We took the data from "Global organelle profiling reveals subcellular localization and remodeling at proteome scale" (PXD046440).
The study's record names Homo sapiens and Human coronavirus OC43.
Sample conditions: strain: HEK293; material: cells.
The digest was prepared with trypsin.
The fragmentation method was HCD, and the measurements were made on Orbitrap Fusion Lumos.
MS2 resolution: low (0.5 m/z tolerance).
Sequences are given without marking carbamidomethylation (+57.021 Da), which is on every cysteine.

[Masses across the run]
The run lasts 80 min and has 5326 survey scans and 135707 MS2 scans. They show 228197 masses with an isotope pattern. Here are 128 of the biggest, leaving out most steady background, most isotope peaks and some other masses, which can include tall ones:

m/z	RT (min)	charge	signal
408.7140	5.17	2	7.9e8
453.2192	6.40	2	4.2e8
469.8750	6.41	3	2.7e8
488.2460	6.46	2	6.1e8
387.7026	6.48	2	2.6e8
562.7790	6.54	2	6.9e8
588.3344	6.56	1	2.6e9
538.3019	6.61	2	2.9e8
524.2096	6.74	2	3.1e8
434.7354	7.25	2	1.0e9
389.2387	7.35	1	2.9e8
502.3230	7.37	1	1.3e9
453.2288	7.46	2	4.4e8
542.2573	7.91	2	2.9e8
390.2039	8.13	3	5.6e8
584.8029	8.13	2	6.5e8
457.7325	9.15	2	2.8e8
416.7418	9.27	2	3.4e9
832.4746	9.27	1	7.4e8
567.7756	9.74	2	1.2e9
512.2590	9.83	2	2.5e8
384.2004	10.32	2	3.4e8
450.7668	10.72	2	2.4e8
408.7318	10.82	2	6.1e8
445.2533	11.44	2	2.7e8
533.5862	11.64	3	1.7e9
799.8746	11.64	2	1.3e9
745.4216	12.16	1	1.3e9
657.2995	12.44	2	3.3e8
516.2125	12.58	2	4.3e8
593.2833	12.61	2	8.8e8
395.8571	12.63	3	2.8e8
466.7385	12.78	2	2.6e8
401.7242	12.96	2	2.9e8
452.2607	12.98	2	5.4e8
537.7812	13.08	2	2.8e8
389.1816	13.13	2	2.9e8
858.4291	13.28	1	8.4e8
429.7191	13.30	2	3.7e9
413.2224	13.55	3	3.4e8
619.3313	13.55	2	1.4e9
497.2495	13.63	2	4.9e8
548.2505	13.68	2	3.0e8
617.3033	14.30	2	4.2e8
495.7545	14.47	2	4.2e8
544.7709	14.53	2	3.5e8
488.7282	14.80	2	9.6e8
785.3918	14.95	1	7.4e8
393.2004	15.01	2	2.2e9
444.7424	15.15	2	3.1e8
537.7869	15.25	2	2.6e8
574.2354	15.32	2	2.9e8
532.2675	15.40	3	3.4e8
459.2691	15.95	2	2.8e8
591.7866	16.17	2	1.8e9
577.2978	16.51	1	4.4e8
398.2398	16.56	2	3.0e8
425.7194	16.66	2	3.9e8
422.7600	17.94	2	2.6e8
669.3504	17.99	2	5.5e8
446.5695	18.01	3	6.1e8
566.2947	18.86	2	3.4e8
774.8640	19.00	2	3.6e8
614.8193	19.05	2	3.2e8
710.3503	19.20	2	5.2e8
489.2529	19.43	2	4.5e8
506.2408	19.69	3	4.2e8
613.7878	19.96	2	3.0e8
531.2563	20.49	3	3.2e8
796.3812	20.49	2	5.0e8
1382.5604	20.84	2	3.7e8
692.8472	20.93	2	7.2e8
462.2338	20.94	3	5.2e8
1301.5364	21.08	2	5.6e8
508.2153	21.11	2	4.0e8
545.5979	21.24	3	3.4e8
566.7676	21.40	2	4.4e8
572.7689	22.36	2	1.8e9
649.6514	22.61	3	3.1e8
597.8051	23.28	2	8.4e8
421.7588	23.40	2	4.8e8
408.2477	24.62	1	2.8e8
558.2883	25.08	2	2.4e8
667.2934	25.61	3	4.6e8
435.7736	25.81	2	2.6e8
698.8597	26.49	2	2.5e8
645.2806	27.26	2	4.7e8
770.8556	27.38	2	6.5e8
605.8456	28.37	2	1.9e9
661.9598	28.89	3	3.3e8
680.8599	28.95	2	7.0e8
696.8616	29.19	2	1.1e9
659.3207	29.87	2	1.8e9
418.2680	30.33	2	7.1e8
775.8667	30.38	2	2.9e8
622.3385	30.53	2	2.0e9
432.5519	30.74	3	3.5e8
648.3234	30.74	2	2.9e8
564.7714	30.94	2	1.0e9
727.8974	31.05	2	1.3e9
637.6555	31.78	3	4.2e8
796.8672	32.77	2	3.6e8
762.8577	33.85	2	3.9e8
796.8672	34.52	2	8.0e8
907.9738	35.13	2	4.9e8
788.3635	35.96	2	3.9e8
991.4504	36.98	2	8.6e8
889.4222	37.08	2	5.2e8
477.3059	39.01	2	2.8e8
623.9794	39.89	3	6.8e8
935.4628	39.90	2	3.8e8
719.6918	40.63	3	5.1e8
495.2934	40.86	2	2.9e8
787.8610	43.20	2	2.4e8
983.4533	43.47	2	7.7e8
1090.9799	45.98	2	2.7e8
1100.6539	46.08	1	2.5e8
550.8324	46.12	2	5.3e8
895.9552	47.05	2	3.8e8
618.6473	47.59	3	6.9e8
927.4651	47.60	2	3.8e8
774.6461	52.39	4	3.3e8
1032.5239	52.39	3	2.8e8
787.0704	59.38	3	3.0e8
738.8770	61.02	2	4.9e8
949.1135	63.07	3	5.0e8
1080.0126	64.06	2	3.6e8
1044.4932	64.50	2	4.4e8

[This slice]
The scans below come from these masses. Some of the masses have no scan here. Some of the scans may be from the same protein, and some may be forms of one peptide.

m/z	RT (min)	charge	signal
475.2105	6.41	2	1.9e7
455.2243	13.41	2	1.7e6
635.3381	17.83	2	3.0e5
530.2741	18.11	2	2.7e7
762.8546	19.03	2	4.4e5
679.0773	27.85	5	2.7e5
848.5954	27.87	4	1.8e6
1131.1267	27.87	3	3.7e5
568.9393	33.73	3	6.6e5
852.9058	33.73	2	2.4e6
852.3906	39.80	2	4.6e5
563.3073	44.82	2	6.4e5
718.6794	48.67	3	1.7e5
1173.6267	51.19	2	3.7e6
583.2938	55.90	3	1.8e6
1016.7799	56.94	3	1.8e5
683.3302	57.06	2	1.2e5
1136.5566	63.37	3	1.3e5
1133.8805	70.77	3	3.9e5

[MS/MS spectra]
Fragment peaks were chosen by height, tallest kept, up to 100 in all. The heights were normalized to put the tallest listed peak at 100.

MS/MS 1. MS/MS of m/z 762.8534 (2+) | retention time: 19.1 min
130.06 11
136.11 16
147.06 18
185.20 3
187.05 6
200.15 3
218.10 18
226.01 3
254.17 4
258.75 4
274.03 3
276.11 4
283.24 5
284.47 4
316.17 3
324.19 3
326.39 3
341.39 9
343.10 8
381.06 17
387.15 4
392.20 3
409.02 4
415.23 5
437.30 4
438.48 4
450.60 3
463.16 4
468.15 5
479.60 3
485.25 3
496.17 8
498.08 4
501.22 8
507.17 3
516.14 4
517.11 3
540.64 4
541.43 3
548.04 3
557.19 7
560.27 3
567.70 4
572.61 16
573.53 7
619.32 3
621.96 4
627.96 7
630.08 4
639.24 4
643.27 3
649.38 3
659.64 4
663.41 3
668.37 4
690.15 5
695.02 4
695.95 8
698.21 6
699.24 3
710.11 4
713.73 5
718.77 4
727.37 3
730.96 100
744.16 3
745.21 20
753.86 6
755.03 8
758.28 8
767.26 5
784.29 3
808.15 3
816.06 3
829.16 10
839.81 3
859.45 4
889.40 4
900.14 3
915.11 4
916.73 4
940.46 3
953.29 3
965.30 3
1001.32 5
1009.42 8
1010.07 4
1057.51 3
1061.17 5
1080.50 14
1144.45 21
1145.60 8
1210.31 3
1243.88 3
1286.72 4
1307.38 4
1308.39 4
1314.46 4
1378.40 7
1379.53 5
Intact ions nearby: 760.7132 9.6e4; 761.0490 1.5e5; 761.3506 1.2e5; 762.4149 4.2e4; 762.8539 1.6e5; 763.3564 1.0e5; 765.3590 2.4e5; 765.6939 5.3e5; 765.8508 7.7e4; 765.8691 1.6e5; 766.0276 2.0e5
Rank 1: PREIM[Oxidation]DAAEDYAK (99%)
Source protein: Aspartate--tRNA ligase, cytoplasmic (DARS1, P14868)
Explained peaks: y1 147.06, y2 218.10, y3 381.06, y7 767.26, b2 254.17, b5 643.27, b6 758.28, b7 829.16, b10 1144.45, b10++ 572.61, b11 1307.38, y1-NH3 130.06, a2 226.01, a4 468.15, immonium Y 136.11, b10 iso1 1145.60, b11 iso1 1308.39

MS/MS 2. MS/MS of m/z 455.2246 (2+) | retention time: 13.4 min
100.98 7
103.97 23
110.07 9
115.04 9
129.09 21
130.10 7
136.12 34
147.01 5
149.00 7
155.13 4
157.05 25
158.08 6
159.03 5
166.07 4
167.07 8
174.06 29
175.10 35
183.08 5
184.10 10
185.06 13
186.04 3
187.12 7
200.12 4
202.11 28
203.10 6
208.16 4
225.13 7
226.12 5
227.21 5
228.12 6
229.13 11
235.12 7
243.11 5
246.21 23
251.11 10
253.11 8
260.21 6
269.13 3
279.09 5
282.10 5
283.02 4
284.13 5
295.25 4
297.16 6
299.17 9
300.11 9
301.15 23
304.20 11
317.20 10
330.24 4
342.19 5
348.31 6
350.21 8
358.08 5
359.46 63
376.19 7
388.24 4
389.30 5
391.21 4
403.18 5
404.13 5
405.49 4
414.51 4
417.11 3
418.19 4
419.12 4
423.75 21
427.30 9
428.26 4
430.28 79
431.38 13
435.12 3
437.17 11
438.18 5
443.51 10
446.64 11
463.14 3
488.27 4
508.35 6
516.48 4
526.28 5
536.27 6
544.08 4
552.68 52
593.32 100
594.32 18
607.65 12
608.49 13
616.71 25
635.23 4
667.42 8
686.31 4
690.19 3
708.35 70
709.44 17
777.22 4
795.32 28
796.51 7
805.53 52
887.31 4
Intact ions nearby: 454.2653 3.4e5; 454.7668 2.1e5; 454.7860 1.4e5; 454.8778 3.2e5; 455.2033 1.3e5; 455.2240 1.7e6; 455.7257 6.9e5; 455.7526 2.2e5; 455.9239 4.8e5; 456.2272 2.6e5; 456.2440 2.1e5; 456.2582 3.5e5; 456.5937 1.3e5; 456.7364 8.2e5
Rank 1: NSDYAIAR (99%)
Source protein: Phospholipid-transporting ATPase IF (ATP11B, Q9Y2G3)
Explained peaks: y1 175.10, y2 246.21, y4 430.28, y5 593.32, y6 708.35, y7 795.32, b2 202.11, b3 317.20, y1-H2O 157.05, y2-H2O 228.12, y2-NH3 229.13, y3-NH3 342.19, b2-H2O 184.10, b2-NH3 185.06, b3-H2O 299.17, b3-NH3 300.11, b4-NH3 463.14, a2 174.06, immonium Y 136.12, y4 iso1 431.38, y5 iso1 594.32, y6 iso1 709.44, y7 iso1 796.51

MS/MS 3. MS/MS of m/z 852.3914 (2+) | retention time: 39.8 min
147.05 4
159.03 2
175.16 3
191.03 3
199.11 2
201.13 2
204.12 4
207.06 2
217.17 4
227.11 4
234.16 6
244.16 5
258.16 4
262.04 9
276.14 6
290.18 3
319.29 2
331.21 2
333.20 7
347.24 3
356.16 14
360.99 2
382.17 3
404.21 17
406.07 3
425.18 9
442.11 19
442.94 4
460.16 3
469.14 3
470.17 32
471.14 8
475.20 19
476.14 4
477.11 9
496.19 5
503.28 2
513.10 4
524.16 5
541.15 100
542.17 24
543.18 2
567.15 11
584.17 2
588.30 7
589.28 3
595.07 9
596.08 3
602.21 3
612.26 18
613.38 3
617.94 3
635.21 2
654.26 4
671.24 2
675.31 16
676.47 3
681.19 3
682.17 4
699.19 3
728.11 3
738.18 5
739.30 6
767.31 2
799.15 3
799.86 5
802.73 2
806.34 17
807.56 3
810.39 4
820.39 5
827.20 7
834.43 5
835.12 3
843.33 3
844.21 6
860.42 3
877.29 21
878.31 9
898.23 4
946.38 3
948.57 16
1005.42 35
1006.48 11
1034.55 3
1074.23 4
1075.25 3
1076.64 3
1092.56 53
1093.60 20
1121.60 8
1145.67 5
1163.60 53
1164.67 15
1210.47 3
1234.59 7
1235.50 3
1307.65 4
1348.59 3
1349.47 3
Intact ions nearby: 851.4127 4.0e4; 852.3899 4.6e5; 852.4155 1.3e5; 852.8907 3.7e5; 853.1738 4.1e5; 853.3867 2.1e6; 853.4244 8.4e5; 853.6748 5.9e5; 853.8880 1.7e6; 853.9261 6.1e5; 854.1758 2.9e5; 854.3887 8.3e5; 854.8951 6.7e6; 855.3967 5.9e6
Rank 1: [Gln->pyro-Glu]-QPM[Oxidation]NAASGAAMSLAGAEK (99%)
Source protein: Amino acid transporter heavy chain SLC3A2 (SLC3A2, P08195)
Explained peaks: y1 147.05, y2 276.14, y3 347.24, y4 404.21, y5 475.20, y6 588.30, y7 675.31, y8 806.34, y9 877.29, y10 948.57, y11 1005.42, y12 1092.56, y13 1163.60, y14 1234.59, y15 1348.59, b3 356.16, b4 470.17, b5 541.15, b6 612.26, b7 699.19, b9 827.20, b10 898.23, y2-H2O 258.16, y9-NH3 860.42, b2-H2O 191.03, b5-NH3 524.16, b6-NH3 595.07, b7-H2O 681.19, b7-NH3 682.17, b8-H2O 738.18, b8-NH3 739.30, b9-NH3 810.39, a4 442.11, a6 584.17, a7 671.24, b4 iso1 471.14, y5 iso1 476.14, b5 iso1 542.17, y6 iso1 589.28, b6-NH3 iso1 596.08, b6 iso1 613.38, y7 iso1 676.47, y9 iso1 878.31, y11 iso1 1006.48, y12 iso1 1093.60, y13 iso1 1164.67, y14 iso1 1235.50, y15 iso1 1349.47

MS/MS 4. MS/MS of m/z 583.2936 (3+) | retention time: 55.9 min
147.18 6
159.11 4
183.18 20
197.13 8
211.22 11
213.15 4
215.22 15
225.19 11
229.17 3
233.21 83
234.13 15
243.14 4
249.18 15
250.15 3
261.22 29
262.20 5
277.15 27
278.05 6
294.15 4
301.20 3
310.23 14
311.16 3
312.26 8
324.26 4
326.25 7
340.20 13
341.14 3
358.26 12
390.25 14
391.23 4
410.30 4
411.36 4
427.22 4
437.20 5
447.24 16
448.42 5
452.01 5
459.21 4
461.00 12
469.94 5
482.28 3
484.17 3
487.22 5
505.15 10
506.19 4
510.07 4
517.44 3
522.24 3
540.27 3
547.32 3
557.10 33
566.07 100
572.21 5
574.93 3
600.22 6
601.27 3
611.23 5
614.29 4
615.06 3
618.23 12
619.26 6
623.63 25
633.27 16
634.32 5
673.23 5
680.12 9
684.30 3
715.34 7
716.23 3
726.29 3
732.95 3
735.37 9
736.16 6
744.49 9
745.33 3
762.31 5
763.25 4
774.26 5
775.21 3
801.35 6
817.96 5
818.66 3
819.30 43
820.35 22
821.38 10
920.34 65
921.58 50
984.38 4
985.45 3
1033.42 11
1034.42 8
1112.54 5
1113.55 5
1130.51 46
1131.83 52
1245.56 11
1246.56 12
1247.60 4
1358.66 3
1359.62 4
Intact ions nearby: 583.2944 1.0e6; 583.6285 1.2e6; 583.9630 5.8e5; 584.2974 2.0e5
Rank 1: LFELDPLTGEWHYK (99%)
Source protein: Oxysterol-binding protein-related protein 8 (OSBPL8, Q9BZF1)
Explained peaks: y1 147.18, y2 310.23, y3 447.24, y4 633.27, y5 762.31, y6 819.30, y7 920.34, y7++ 461.00, y8 1033.42, y8++ 517.44, y9 1130.51, y9++ 566.07, y10 1245.56, y10++ 623.63, y11 1358.66, y11++ 680.12, y12++ 744.49, y13++ 817.96, b2 261.22, b3 390.25, b5 618.23, b6 715.34, b6++ 358.26, y9-H2O 1112.54, y12-H2O++ 735.37, b2-H2O 243.14, b5-H2O 600.22, a2 233.21, immonium W 159.11, b3 iso1 391.23, y3 iso1 448.42, b5-H2O iso1 601.27, b5 iso1 619.26, y4 iso1 634.32, b6 iso1 716.23, y6 iso1 820.35, y8 iso1 1034.42

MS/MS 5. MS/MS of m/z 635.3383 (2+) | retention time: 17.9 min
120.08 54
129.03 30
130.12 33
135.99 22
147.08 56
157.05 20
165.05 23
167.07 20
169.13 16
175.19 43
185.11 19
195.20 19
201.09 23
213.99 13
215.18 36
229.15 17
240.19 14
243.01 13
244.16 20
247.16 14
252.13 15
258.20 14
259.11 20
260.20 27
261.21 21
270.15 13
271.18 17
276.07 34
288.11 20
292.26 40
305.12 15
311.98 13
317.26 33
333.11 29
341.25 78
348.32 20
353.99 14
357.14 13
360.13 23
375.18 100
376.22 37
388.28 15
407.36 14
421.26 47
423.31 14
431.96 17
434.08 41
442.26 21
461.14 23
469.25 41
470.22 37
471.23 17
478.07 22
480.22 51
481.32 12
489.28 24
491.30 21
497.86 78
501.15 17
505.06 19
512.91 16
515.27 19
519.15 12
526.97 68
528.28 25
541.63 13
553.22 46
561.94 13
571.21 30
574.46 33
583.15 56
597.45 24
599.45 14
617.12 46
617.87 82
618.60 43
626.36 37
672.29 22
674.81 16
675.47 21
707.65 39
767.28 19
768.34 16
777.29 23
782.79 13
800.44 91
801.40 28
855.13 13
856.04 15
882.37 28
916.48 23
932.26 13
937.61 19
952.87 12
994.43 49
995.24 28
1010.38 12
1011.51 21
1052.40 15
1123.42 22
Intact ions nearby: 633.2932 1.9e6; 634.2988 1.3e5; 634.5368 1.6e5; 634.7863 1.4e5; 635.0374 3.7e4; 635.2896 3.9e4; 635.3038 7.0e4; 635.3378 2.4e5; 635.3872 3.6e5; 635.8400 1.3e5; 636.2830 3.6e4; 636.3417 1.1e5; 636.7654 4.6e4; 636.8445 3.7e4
Rank 1: FQGHGAGNLAGLK (99%)
Source protein: Amino acid transporter heavy chain SLC3A2 (SLC3A2, P08195)
Explained peaks: y1 147.08, y2 260.20, y3 317.26, y4 388.28, y5 501.15, y7 672.29, y9 800.44, y10 937.61, y10++ 469.25, y11 994.43, y11++ 497.86, y12++ 561.94, b2 276.07, b3 333.11, b9 882.37, b11 1010.38, b12 1123.42, y1-H2O 129.03, b2-NH3 259.11, a3 305.12, precursor-H2O++ 626.36, y9 iso1 801.40, y11 iso1 995.24

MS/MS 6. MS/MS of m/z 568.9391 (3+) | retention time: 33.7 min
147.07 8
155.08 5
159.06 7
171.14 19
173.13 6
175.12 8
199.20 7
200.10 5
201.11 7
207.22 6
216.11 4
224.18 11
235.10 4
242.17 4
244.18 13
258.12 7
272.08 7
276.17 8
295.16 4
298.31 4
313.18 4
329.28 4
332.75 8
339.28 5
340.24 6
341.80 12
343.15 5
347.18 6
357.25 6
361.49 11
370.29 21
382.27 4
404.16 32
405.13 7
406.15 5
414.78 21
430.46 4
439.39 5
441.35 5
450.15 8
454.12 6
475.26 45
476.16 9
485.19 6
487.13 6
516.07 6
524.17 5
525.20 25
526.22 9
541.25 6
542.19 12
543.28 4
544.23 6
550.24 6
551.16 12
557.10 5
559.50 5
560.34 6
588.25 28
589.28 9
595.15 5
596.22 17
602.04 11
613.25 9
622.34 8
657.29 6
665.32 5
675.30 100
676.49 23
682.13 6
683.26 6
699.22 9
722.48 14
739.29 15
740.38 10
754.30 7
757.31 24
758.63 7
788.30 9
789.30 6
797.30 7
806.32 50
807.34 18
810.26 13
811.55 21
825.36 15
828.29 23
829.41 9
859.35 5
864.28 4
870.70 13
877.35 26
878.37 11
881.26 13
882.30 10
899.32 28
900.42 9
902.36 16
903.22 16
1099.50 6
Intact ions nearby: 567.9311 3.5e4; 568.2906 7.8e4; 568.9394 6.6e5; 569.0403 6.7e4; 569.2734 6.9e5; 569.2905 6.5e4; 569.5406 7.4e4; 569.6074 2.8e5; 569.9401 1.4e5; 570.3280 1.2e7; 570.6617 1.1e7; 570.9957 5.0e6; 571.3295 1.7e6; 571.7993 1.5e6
Against scan 3, this peptide measures about 1.03 Da heavier. Shared peaks include scan 3's y2, y3, y4, y5, y6, y7, y8 and y9.
Rank 1: QPMNAASGAAMSLAGAEK (99%)
Source protein: Amino acid transporter heavy chain SLC3A2 (SLC3A2, P08195)
Explained peaks: y1 147.07, y2 276.17, y3 347.18, y4 404.16, y5 475.26, y6 588.25, y7 675.30, y8 806.32, y9 877.35, b5 542.19, b6 613.25, b8 757.31, b9 828.29, b9++ 414.78, b10 899.32, b10++ 450.15, y7-H2O 657.29, y8-H2O 788.30, b4-NH3 454.12, b5-H2O 524.17, b5-NH3 525.20, b6-H2O 595.15, b6-NH3 596.22, b8-H2O 739.29, b9-H2O 810.26, y4 iso1 405.13, y5 iso1 476.16, b5-NH3 iso1 526.22, b5 iso1 543.28, y6 iso1 589.28, y7 iso1 676.49, y8 iso1 807.34, b9 iso1 829.41, y9 iso1 878.37, b10 iso1 900.42

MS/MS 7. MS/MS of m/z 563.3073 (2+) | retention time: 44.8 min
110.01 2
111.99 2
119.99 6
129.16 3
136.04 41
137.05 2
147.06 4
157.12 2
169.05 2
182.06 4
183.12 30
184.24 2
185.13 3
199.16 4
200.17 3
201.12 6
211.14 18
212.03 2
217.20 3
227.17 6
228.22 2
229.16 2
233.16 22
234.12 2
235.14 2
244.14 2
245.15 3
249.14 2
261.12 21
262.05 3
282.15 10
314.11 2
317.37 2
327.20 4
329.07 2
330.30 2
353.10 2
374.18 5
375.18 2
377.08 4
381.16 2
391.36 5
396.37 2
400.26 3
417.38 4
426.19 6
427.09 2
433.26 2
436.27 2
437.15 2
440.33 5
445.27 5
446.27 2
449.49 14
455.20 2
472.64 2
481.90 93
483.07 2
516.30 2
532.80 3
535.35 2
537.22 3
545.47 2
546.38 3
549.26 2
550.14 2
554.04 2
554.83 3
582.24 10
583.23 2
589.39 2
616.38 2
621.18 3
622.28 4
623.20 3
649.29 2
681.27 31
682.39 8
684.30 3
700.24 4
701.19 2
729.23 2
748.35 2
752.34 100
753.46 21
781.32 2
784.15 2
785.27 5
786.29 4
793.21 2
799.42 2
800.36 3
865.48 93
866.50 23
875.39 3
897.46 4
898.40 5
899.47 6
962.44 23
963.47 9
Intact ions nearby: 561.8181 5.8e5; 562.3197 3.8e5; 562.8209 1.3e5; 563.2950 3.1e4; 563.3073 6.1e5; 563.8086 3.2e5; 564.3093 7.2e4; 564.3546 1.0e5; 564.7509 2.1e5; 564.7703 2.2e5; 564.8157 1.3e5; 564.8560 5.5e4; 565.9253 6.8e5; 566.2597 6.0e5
Rank 1: YPLAVRPFY (99%)
Source protein: Aspartate--tRNA ligase, cytoplasmic (DARS1, P14868)
Explained peaks: y1 182.06, y2 329.07, y3 426.19, y4 582.24, y5 681.27, y6 752.34, y7 865.48, y7++ 433.26, y8 962.44, y8++ 481.90, b2 261.12, b3 374.18, b4 445.27, a2 233.16, immonium F 119.99, b3 iso1 375.18, y3 iso1 427.09, b4 iso1 446.27, y4 iso1 583.23, y6 iso1 753.46, y7 iso1 866.50, y8 iso1 963.47

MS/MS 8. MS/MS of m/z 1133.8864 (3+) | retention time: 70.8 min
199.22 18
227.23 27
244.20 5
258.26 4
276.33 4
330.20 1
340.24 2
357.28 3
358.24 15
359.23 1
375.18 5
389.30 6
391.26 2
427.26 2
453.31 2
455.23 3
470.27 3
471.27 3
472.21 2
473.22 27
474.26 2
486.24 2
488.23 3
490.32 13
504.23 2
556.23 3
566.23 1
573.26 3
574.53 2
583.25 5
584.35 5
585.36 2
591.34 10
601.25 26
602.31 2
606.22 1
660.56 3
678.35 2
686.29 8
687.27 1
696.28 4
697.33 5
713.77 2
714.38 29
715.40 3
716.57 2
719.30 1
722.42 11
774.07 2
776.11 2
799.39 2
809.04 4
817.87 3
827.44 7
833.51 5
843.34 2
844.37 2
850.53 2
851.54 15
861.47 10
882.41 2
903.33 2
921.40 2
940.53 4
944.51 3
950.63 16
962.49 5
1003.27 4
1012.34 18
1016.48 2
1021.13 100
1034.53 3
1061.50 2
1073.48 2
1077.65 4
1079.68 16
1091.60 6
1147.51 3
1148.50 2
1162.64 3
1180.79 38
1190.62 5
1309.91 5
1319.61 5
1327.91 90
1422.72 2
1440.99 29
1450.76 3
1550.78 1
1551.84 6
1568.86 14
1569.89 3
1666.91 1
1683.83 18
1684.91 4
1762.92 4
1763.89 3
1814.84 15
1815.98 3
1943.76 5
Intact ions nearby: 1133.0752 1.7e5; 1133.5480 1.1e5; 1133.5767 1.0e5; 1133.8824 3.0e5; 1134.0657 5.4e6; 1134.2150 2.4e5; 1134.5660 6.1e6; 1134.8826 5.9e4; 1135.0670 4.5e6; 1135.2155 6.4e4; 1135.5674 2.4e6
Rank 1: none found

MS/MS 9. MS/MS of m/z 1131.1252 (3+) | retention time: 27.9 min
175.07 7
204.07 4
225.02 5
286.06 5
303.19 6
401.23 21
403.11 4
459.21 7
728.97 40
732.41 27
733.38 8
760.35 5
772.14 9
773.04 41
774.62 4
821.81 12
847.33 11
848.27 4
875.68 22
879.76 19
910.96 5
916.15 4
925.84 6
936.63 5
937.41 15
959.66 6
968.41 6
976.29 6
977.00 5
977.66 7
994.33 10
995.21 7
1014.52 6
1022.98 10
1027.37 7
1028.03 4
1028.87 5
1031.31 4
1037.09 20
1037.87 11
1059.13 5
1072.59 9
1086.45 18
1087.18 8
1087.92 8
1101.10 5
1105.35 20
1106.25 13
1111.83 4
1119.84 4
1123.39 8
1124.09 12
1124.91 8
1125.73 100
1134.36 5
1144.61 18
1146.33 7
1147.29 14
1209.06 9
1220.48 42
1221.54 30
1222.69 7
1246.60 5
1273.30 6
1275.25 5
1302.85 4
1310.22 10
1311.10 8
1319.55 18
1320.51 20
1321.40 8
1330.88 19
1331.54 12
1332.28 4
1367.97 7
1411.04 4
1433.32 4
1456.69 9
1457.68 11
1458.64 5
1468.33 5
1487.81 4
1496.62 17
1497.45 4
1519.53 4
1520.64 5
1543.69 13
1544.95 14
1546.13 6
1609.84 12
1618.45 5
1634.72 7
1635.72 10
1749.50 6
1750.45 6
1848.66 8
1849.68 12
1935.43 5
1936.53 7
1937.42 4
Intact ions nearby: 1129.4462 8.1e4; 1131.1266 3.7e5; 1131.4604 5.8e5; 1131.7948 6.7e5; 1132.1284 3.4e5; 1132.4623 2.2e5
Rank 1: REDKEDEEDEEDDDVSHVDEEDCLGVQR (99%)
Source protein: Peroxisomal membrane protein PEX14 (PEX14, O75381)
Explained peaks: y1 175.07, y2 303.19, y4 459.21, y6 732.41, y7 847.33, y8 976.29, y9 1105.35, y10 1220.48, y11 1319.55, y12 1456.69, y12++ 728.97, y13 1543.69, y14++ 821.81, y15++ 879.76, y17++ 994.33, y18++ 1059.13, y19++ 1123.39, y22++ 1310.22, b3 401.23, b8 1031.31, b9 1146.33, b12 1519.53, b12++ 760.35, b13 1634.72, b14 1749.50, b14++ 875.68, b15 1848.66, b16++ 968.41, b17++ 1037.09, b18++ 1086.45, b22++ 1330.88, b26++ or y26-H2O++ 1544.95, y6 iso1 733.38, y7 iso1 848.27, y9 iso1 1106.25, y10 iso1 1221.54, b12 iso1 1520.64, b14 iso1 1750.45

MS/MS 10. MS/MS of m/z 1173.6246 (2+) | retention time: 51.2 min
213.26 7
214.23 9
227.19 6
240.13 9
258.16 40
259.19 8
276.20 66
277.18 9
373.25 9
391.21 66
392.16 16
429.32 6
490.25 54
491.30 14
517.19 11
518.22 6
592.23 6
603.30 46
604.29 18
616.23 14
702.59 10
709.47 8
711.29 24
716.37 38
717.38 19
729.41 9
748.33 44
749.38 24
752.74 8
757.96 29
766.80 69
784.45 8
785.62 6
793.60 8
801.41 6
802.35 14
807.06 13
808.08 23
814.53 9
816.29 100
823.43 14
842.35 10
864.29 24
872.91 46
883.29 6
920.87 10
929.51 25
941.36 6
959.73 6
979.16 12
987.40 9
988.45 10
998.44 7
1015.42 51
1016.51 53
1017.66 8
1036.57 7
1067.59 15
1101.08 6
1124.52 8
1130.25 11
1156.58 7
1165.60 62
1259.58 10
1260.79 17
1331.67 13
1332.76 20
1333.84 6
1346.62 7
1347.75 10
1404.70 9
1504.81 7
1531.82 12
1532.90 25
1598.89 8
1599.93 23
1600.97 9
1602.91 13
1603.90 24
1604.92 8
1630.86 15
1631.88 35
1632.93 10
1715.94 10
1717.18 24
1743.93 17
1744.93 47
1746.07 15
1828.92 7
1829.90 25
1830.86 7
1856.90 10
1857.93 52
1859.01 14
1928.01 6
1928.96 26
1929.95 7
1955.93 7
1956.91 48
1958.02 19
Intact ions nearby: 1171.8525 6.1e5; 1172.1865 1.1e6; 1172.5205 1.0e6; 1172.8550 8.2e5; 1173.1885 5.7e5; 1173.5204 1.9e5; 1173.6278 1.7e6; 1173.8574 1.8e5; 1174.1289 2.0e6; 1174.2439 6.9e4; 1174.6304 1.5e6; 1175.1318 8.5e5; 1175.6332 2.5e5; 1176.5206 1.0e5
Rank 1: unassigned

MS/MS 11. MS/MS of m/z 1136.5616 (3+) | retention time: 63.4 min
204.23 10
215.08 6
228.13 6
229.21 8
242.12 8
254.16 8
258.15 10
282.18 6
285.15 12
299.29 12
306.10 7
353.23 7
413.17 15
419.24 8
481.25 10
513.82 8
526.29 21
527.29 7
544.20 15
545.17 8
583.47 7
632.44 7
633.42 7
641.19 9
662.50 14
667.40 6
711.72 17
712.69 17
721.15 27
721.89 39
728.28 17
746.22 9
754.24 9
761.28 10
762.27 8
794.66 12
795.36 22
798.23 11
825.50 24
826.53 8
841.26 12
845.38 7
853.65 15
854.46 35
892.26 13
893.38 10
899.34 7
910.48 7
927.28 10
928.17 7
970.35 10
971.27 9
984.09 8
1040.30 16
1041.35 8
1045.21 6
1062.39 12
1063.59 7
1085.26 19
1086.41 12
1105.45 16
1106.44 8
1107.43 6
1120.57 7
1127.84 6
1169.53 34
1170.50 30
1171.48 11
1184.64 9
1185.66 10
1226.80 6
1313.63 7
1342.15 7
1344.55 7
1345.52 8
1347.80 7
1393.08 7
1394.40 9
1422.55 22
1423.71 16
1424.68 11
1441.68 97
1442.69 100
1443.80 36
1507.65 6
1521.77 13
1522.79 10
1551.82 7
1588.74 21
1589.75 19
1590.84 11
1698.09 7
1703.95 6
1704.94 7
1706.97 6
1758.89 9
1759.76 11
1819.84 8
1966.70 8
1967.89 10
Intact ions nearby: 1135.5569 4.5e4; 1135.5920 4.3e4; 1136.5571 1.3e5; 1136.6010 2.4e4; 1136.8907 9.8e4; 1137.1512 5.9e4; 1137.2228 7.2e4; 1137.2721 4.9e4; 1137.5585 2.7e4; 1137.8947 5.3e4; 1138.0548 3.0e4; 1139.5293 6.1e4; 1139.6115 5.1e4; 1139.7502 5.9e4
Rank 1: TGM[Oxidation]LEELHLEPGVVQGLFPCVDELSDIHTR (99%)
Source protein: Rho guanine nucleotide exchange factor 2 (ARHGEF2, Q92974)
Explained peaks: y3 413.17, y4 526.29, y5 641.19, y6 728.28, y7 841.26, y8 970.35, y9 1085.26, y11 1344.55, y13 1588.74, y15 1758.89, y27++ 1551.82, b3 306.10, b4 419.24, b8 927.28, b9 1040.30, b10 1169.53, b12++ 662.50, b13 1422.55, b13++ 711.72, b14 1521.77, b14++ 761.28, b15++ 825.50, b16 1706.97, b17 1819.84, b17++ 910.48, b18++ 984.09, y2-H2O 258.15, a8 899.34, y10 or y21++ 1184.64, y12 or b26++ 1441.68, y4 iso1 527.29, b8 iso1 928.17, b9 iso1 1041.35, y9 iso1 1086.41, b10 iso1 1170.50, b13 iso1 1423.71, b14 iso1 1522.79, y13 iso1 1589.75, y15 iso1 1759.76

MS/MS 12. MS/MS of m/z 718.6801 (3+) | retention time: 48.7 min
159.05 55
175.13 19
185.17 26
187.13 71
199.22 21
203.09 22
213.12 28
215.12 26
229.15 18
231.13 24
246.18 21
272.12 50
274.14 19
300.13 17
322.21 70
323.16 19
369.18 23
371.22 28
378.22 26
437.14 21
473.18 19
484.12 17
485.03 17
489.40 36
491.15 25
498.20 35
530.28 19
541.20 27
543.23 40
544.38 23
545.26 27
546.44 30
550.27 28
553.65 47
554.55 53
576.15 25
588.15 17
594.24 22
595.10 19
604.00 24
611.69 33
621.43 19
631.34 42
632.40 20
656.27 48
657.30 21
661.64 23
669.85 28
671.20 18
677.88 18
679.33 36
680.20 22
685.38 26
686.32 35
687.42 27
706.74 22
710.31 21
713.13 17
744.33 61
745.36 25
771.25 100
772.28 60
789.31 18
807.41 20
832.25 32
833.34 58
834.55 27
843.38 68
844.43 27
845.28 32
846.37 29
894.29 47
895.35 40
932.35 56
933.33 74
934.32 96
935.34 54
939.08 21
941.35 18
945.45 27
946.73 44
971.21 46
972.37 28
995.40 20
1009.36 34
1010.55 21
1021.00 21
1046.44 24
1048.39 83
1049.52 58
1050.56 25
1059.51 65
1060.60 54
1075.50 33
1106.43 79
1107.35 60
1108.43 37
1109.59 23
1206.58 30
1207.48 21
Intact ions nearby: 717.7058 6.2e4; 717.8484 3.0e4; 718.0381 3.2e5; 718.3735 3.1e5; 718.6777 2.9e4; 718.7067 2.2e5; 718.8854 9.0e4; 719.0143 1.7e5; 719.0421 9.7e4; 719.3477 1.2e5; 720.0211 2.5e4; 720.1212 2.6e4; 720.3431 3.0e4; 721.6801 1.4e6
Rank 1: RCLLIDYNPDSQELDFR (99%)
Source protein: Suppressor of SWI4 1 homolog (PPAN, Q9NQ55)
Explained peaks: y1 175.13, y2 322.21, y3 437.14, y4 550.27, y5 679.33, y6 807.41, y7 894.29, y8 1009.36, y9 1106.43, y9++ 553.65, b2++ 159.05, b4 543.23, b4++ 272.12, b5 656.27, b6 771.25, b7 934.32, b8 1048.39, y6-H2O 789.31, b5 iso1 657.30, b6 iso1 772.28, b7 iso1 935.34, y8 iso1 1010.55, b8 iso1 1049.52, y9 iso1 1107.35

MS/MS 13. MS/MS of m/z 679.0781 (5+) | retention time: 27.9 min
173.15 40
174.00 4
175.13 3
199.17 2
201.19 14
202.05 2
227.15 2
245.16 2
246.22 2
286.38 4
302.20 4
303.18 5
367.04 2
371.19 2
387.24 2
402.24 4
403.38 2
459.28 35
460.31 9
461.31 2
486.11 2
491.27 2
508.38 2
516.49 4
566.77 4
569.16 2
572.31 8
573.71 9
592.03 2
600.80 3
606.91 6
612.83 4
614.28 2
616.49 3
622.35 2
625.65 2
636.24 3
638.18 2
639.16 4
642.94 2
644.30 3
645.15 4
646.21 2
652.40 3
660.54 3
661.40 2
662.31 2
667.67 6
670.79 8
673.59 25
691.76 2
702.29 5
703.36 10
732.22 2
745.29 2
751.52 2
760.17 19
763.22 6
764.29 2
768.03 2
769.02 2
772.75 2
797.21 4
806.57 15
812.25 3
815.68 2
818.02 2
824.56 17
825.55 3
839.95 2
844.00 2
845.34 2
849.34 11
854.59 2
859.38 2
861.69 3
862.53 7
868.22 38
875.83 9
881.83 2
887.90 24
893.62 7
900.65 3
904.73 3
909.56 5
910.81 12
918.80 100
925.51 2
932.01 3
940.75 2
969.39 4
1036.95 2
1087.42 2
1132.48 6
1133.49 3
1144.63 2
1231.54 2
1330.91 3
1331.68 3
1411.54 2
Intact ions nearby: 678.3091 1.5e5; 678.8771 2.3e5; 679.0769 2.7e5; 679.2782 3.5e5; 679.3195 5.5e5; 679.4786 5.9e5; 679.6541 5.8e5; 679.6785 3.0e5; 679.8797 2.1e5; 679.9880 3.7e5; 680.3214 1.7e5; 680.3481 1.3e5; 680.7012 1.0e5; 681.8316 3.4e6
The same neutral mass as scan 9, in a different charge state and at about the same time. Recurring here: that scan's b12++, y2 and y4.
Rank 1: REDKEDEEDEEDDDVSHVDEEDCLGVQR (98%)
Source protein: Peroxisomal membrane protein PEX14 (PEX14, O75381)
Explained peaks: y2 303.18, y3 402.24, y4 459.28, y5 572.31, b3++ 201.19, b9++ 573.71, b12++ 760.17, b21+++ 849.34, y4 iso1 460.31

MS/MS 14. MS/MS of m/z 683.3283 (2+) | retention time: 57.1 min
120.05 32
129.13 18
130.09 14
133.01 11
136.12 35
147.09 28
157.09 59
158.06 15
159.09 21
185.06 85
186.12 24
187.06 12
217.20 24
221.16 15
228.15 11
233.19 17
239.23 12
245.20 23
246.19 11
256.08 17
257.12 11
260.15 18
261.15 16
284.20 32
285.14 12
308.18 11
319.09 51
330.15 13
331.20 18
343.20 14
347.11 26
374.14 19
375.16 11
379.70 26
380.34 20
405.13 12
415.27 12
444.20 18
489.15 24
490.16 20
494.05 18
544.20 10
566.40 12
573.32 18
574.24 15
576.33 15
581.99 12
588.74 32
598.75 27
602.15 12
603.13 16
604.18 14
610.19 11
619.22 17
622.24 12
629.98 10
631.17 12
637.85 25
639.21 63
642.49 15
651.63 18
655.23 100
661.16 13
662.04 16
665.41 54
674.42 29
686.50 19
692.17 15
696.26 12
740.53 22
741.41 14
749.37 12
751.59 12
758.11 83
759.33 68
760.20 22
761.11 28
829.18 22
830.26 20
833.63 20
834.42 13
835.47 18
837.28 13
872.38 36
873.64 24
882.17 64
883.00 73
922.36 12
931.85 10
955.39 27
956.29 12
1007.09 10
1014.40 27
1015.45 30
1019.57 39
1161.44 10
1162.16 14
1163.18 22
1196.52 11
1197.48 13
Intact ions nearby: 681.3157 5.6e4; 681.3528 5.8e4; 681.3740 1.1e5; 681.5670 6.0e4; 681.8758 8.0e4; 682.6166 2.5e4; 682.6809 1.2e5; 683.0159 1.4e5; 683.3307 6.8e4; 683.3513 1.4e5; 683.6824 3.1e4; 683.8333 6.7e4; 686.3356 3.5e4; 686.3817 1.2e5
Rank 1: CWM[Oxidation]DALELALK (90%)
Source protein: Oxysterol-binding protein-related protein 8 (OSBPL8, Q9BZF1)
Explained peaks: y1 147.09, y2 260.15, y3 331.20, y4 444.20, y5 573.32, y6 686.50, y8 872.38, y9 1019.57, b2 347.11, b3 494.05, b7 922.36, y1-H2O 129.13, a1 133.01, a2 319.09, precursor-H2O++ 674.42, immonium W 159.09

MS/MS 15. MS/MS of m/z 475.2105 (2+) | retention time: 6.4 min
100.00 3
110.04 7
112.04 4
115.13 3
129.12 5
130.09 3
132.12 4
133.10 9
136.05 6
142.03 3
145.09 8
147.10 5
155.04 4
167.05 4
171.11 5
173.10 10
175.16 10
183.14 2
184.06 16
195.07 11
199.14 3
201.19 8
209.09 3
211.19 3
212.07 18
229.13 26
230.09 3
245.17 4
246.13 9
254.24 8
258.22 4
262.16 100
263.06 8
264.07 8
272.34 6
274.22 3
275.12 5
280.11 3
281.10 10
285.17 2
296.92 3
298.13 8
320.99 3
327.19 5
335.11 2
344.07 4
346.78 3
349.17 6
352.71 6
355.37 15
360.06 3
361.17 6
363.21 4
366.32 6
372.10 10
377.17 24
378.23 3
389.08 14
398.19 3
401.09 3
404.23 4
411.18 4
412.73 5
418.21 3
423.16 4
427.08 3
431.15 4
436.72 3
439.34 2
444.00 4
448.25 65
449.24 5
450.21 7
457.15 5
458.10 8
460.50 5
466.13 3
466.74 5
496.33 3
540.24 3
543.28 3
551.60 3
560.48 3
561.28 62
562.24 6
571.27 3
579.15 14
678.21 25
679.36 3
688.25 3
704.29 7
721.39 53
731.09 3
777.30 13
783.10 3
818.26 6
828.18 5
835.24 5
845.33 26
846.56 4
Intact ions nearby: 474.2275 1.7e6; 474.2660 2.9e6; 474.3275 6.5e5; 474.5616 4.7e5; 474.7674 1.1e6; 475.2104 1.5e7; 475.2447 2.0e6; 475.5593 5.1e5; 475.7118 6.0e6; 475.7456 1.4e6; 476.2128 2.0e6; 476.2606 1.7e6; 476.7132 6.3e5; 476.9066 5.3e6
Rank 1: NNCLADSR (99%)
Source protein: Isoform N of Kinesin light chain 1 (KLC1, Q07866-6) (or a close relative)
Explained peaks: y1 175.16, y2 262.16, y3 377.17, y4 448.25, y5 561.28, y5++ 281.10, y6 721.39, b2 229.13, b3 389.08, b6 688.25, y2-NH3 245.17, y5-H2O 543.28, y6-NH3 704.29, b2-H2O 211.19, b2-NH3 212.07, b3-NH3 372.10, a2 201.19, y3 iso1 378.23, y4 iso1 449.24, y5 iso1 562.24

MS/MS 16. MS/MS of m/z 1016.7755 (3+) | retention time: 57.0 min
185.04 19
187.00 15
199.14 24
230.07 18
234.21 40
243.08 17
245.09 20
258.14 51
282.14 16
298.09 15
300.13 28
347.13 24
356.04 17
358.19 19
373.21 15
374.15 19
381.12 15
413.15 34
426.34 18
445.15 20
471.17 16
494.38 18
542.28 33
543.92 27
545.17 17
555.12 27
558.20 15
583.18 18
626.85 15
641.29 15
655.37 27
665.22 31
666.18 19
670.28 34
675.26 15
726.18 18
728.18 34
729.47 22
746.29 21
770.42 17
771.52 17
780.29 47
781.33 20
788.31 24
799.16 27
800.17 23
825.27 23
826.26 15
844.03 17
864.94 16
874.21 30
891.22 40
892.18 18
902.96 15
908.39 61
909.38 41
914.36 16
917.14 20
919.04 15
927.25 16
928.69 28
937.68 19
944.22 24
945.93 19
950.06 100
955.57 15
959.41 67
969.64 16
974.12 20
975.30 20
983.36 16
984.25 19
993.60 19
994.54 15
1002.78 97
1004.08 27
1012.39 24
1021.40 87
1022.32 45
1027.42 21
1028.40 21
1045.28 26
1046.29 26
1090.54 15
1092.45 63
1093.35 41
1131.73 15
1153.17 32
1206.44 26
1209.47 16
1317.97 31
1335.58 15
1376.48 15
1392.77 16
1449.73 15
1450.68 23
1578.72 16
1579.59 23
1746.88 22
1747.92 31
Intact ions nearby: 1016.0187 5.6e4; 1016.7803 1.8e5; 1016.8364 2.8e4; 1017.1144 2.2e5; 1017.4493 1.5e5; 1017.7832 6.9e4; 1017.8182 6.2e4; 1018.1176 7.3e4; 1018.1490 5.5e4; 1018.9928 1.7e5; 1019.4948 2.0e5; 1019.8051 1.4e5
Rank 1: DAIEEDDEGAPCPAEDELALQDNGFLSK (99%)
Source protein: a variant or close relative of Protrudin (ZFYVE27, Q5T4F4)
Explained peaks: y2 234.21, y3 347.13, y6 665.22, y7 780.29, y8 908.39, y9 1021.40, y10 1092.45, y13 1449.73, y14 1578.72, y15++ 825.27, y16 1746.88, y18++ 1002.78, b2 187.00, b3 300.13, b5 558.20, b7 788.31, b9 974.12, b10 1045.28, y16-H2O++ 864.94, b3-H2O 282.14, y7 iso1 781.33, y8 iso1 909.38, y9 iso1 1022.32, y10 iso1 1093.35

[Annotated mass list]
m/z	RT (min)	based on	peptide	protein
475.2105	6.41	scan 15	NNCLADSR	KLC1 (or a close relative)
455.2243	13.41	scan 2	NSDYAIAR	ATP11B
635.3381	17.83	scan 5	FQGHGAGNLAGLK	SLC3A2
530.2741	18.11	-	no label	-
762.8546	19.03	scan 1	PREIM[Oxidation]DAAEDYAK	DARS1
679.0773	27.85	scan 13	REDKEDEEDEEDDDVSHVDEEDCLGVQR	PEX14
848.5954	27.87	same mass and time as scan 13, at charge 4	REDKEDEEDEEDDDVSHVDEEDCLGVQR	PEX14
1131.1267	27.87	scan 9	REDKEDEEDEEDDDVSHVDEEDCLGVQR	PEX14
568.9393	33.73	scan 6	QPMNAASGAAMSLAGAEK	SLC3A2
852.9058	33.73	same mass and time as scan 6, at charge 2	QPMNAASGAAMSLAGAEK	SLC3A2
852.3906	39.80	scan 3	[Gln->pyro-Glu]-QPM[Oxidation]NAASGAAMSLAGAEK	SLC3A2
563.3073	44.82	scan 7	YPLAVRPFY	DARS1
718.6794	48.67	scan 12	RCLLIDYNPDSQELDFR	PPAN
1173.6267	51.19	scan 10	no label	-
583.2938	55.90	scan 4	LFELDPLTGEWHYK	OSBPL8
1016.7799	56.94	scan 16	DAIEEDDEGAPCPAEDELALQDNGFLSK	a variant or close relative of ZFYVE27
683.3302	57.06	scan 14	CWM[Oxidation]DALELALK	OSBPL8
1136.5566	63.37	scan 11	TGM[Oxidation]LEELHLEPGVVQGLFPCVDELSDIHTR	ARHGEF2
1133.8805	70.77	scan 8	no label	-

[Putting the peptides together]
- Scans 1 and 7: 2 peptides of Aspartate--tRNA ligase, cytoplasmic (DARS1, P14868). These scans cover residues 14-26 and 394-402 of its 501 residues.
- Scans 3, 5 and 6: 2 peptides of Amino acid transporter heavy chain SLC3A2 (SLC3A2, P08195). These scans cover residues 123-140 and 233-245 of its 630 residues.
- Scans 4 and 14: 2 peptides of Oxysterol-binding protein-related protein 8 (OSBPL8, Q9BZF1). These scans cover residues 255-265 and 731-744 of its 889 residues.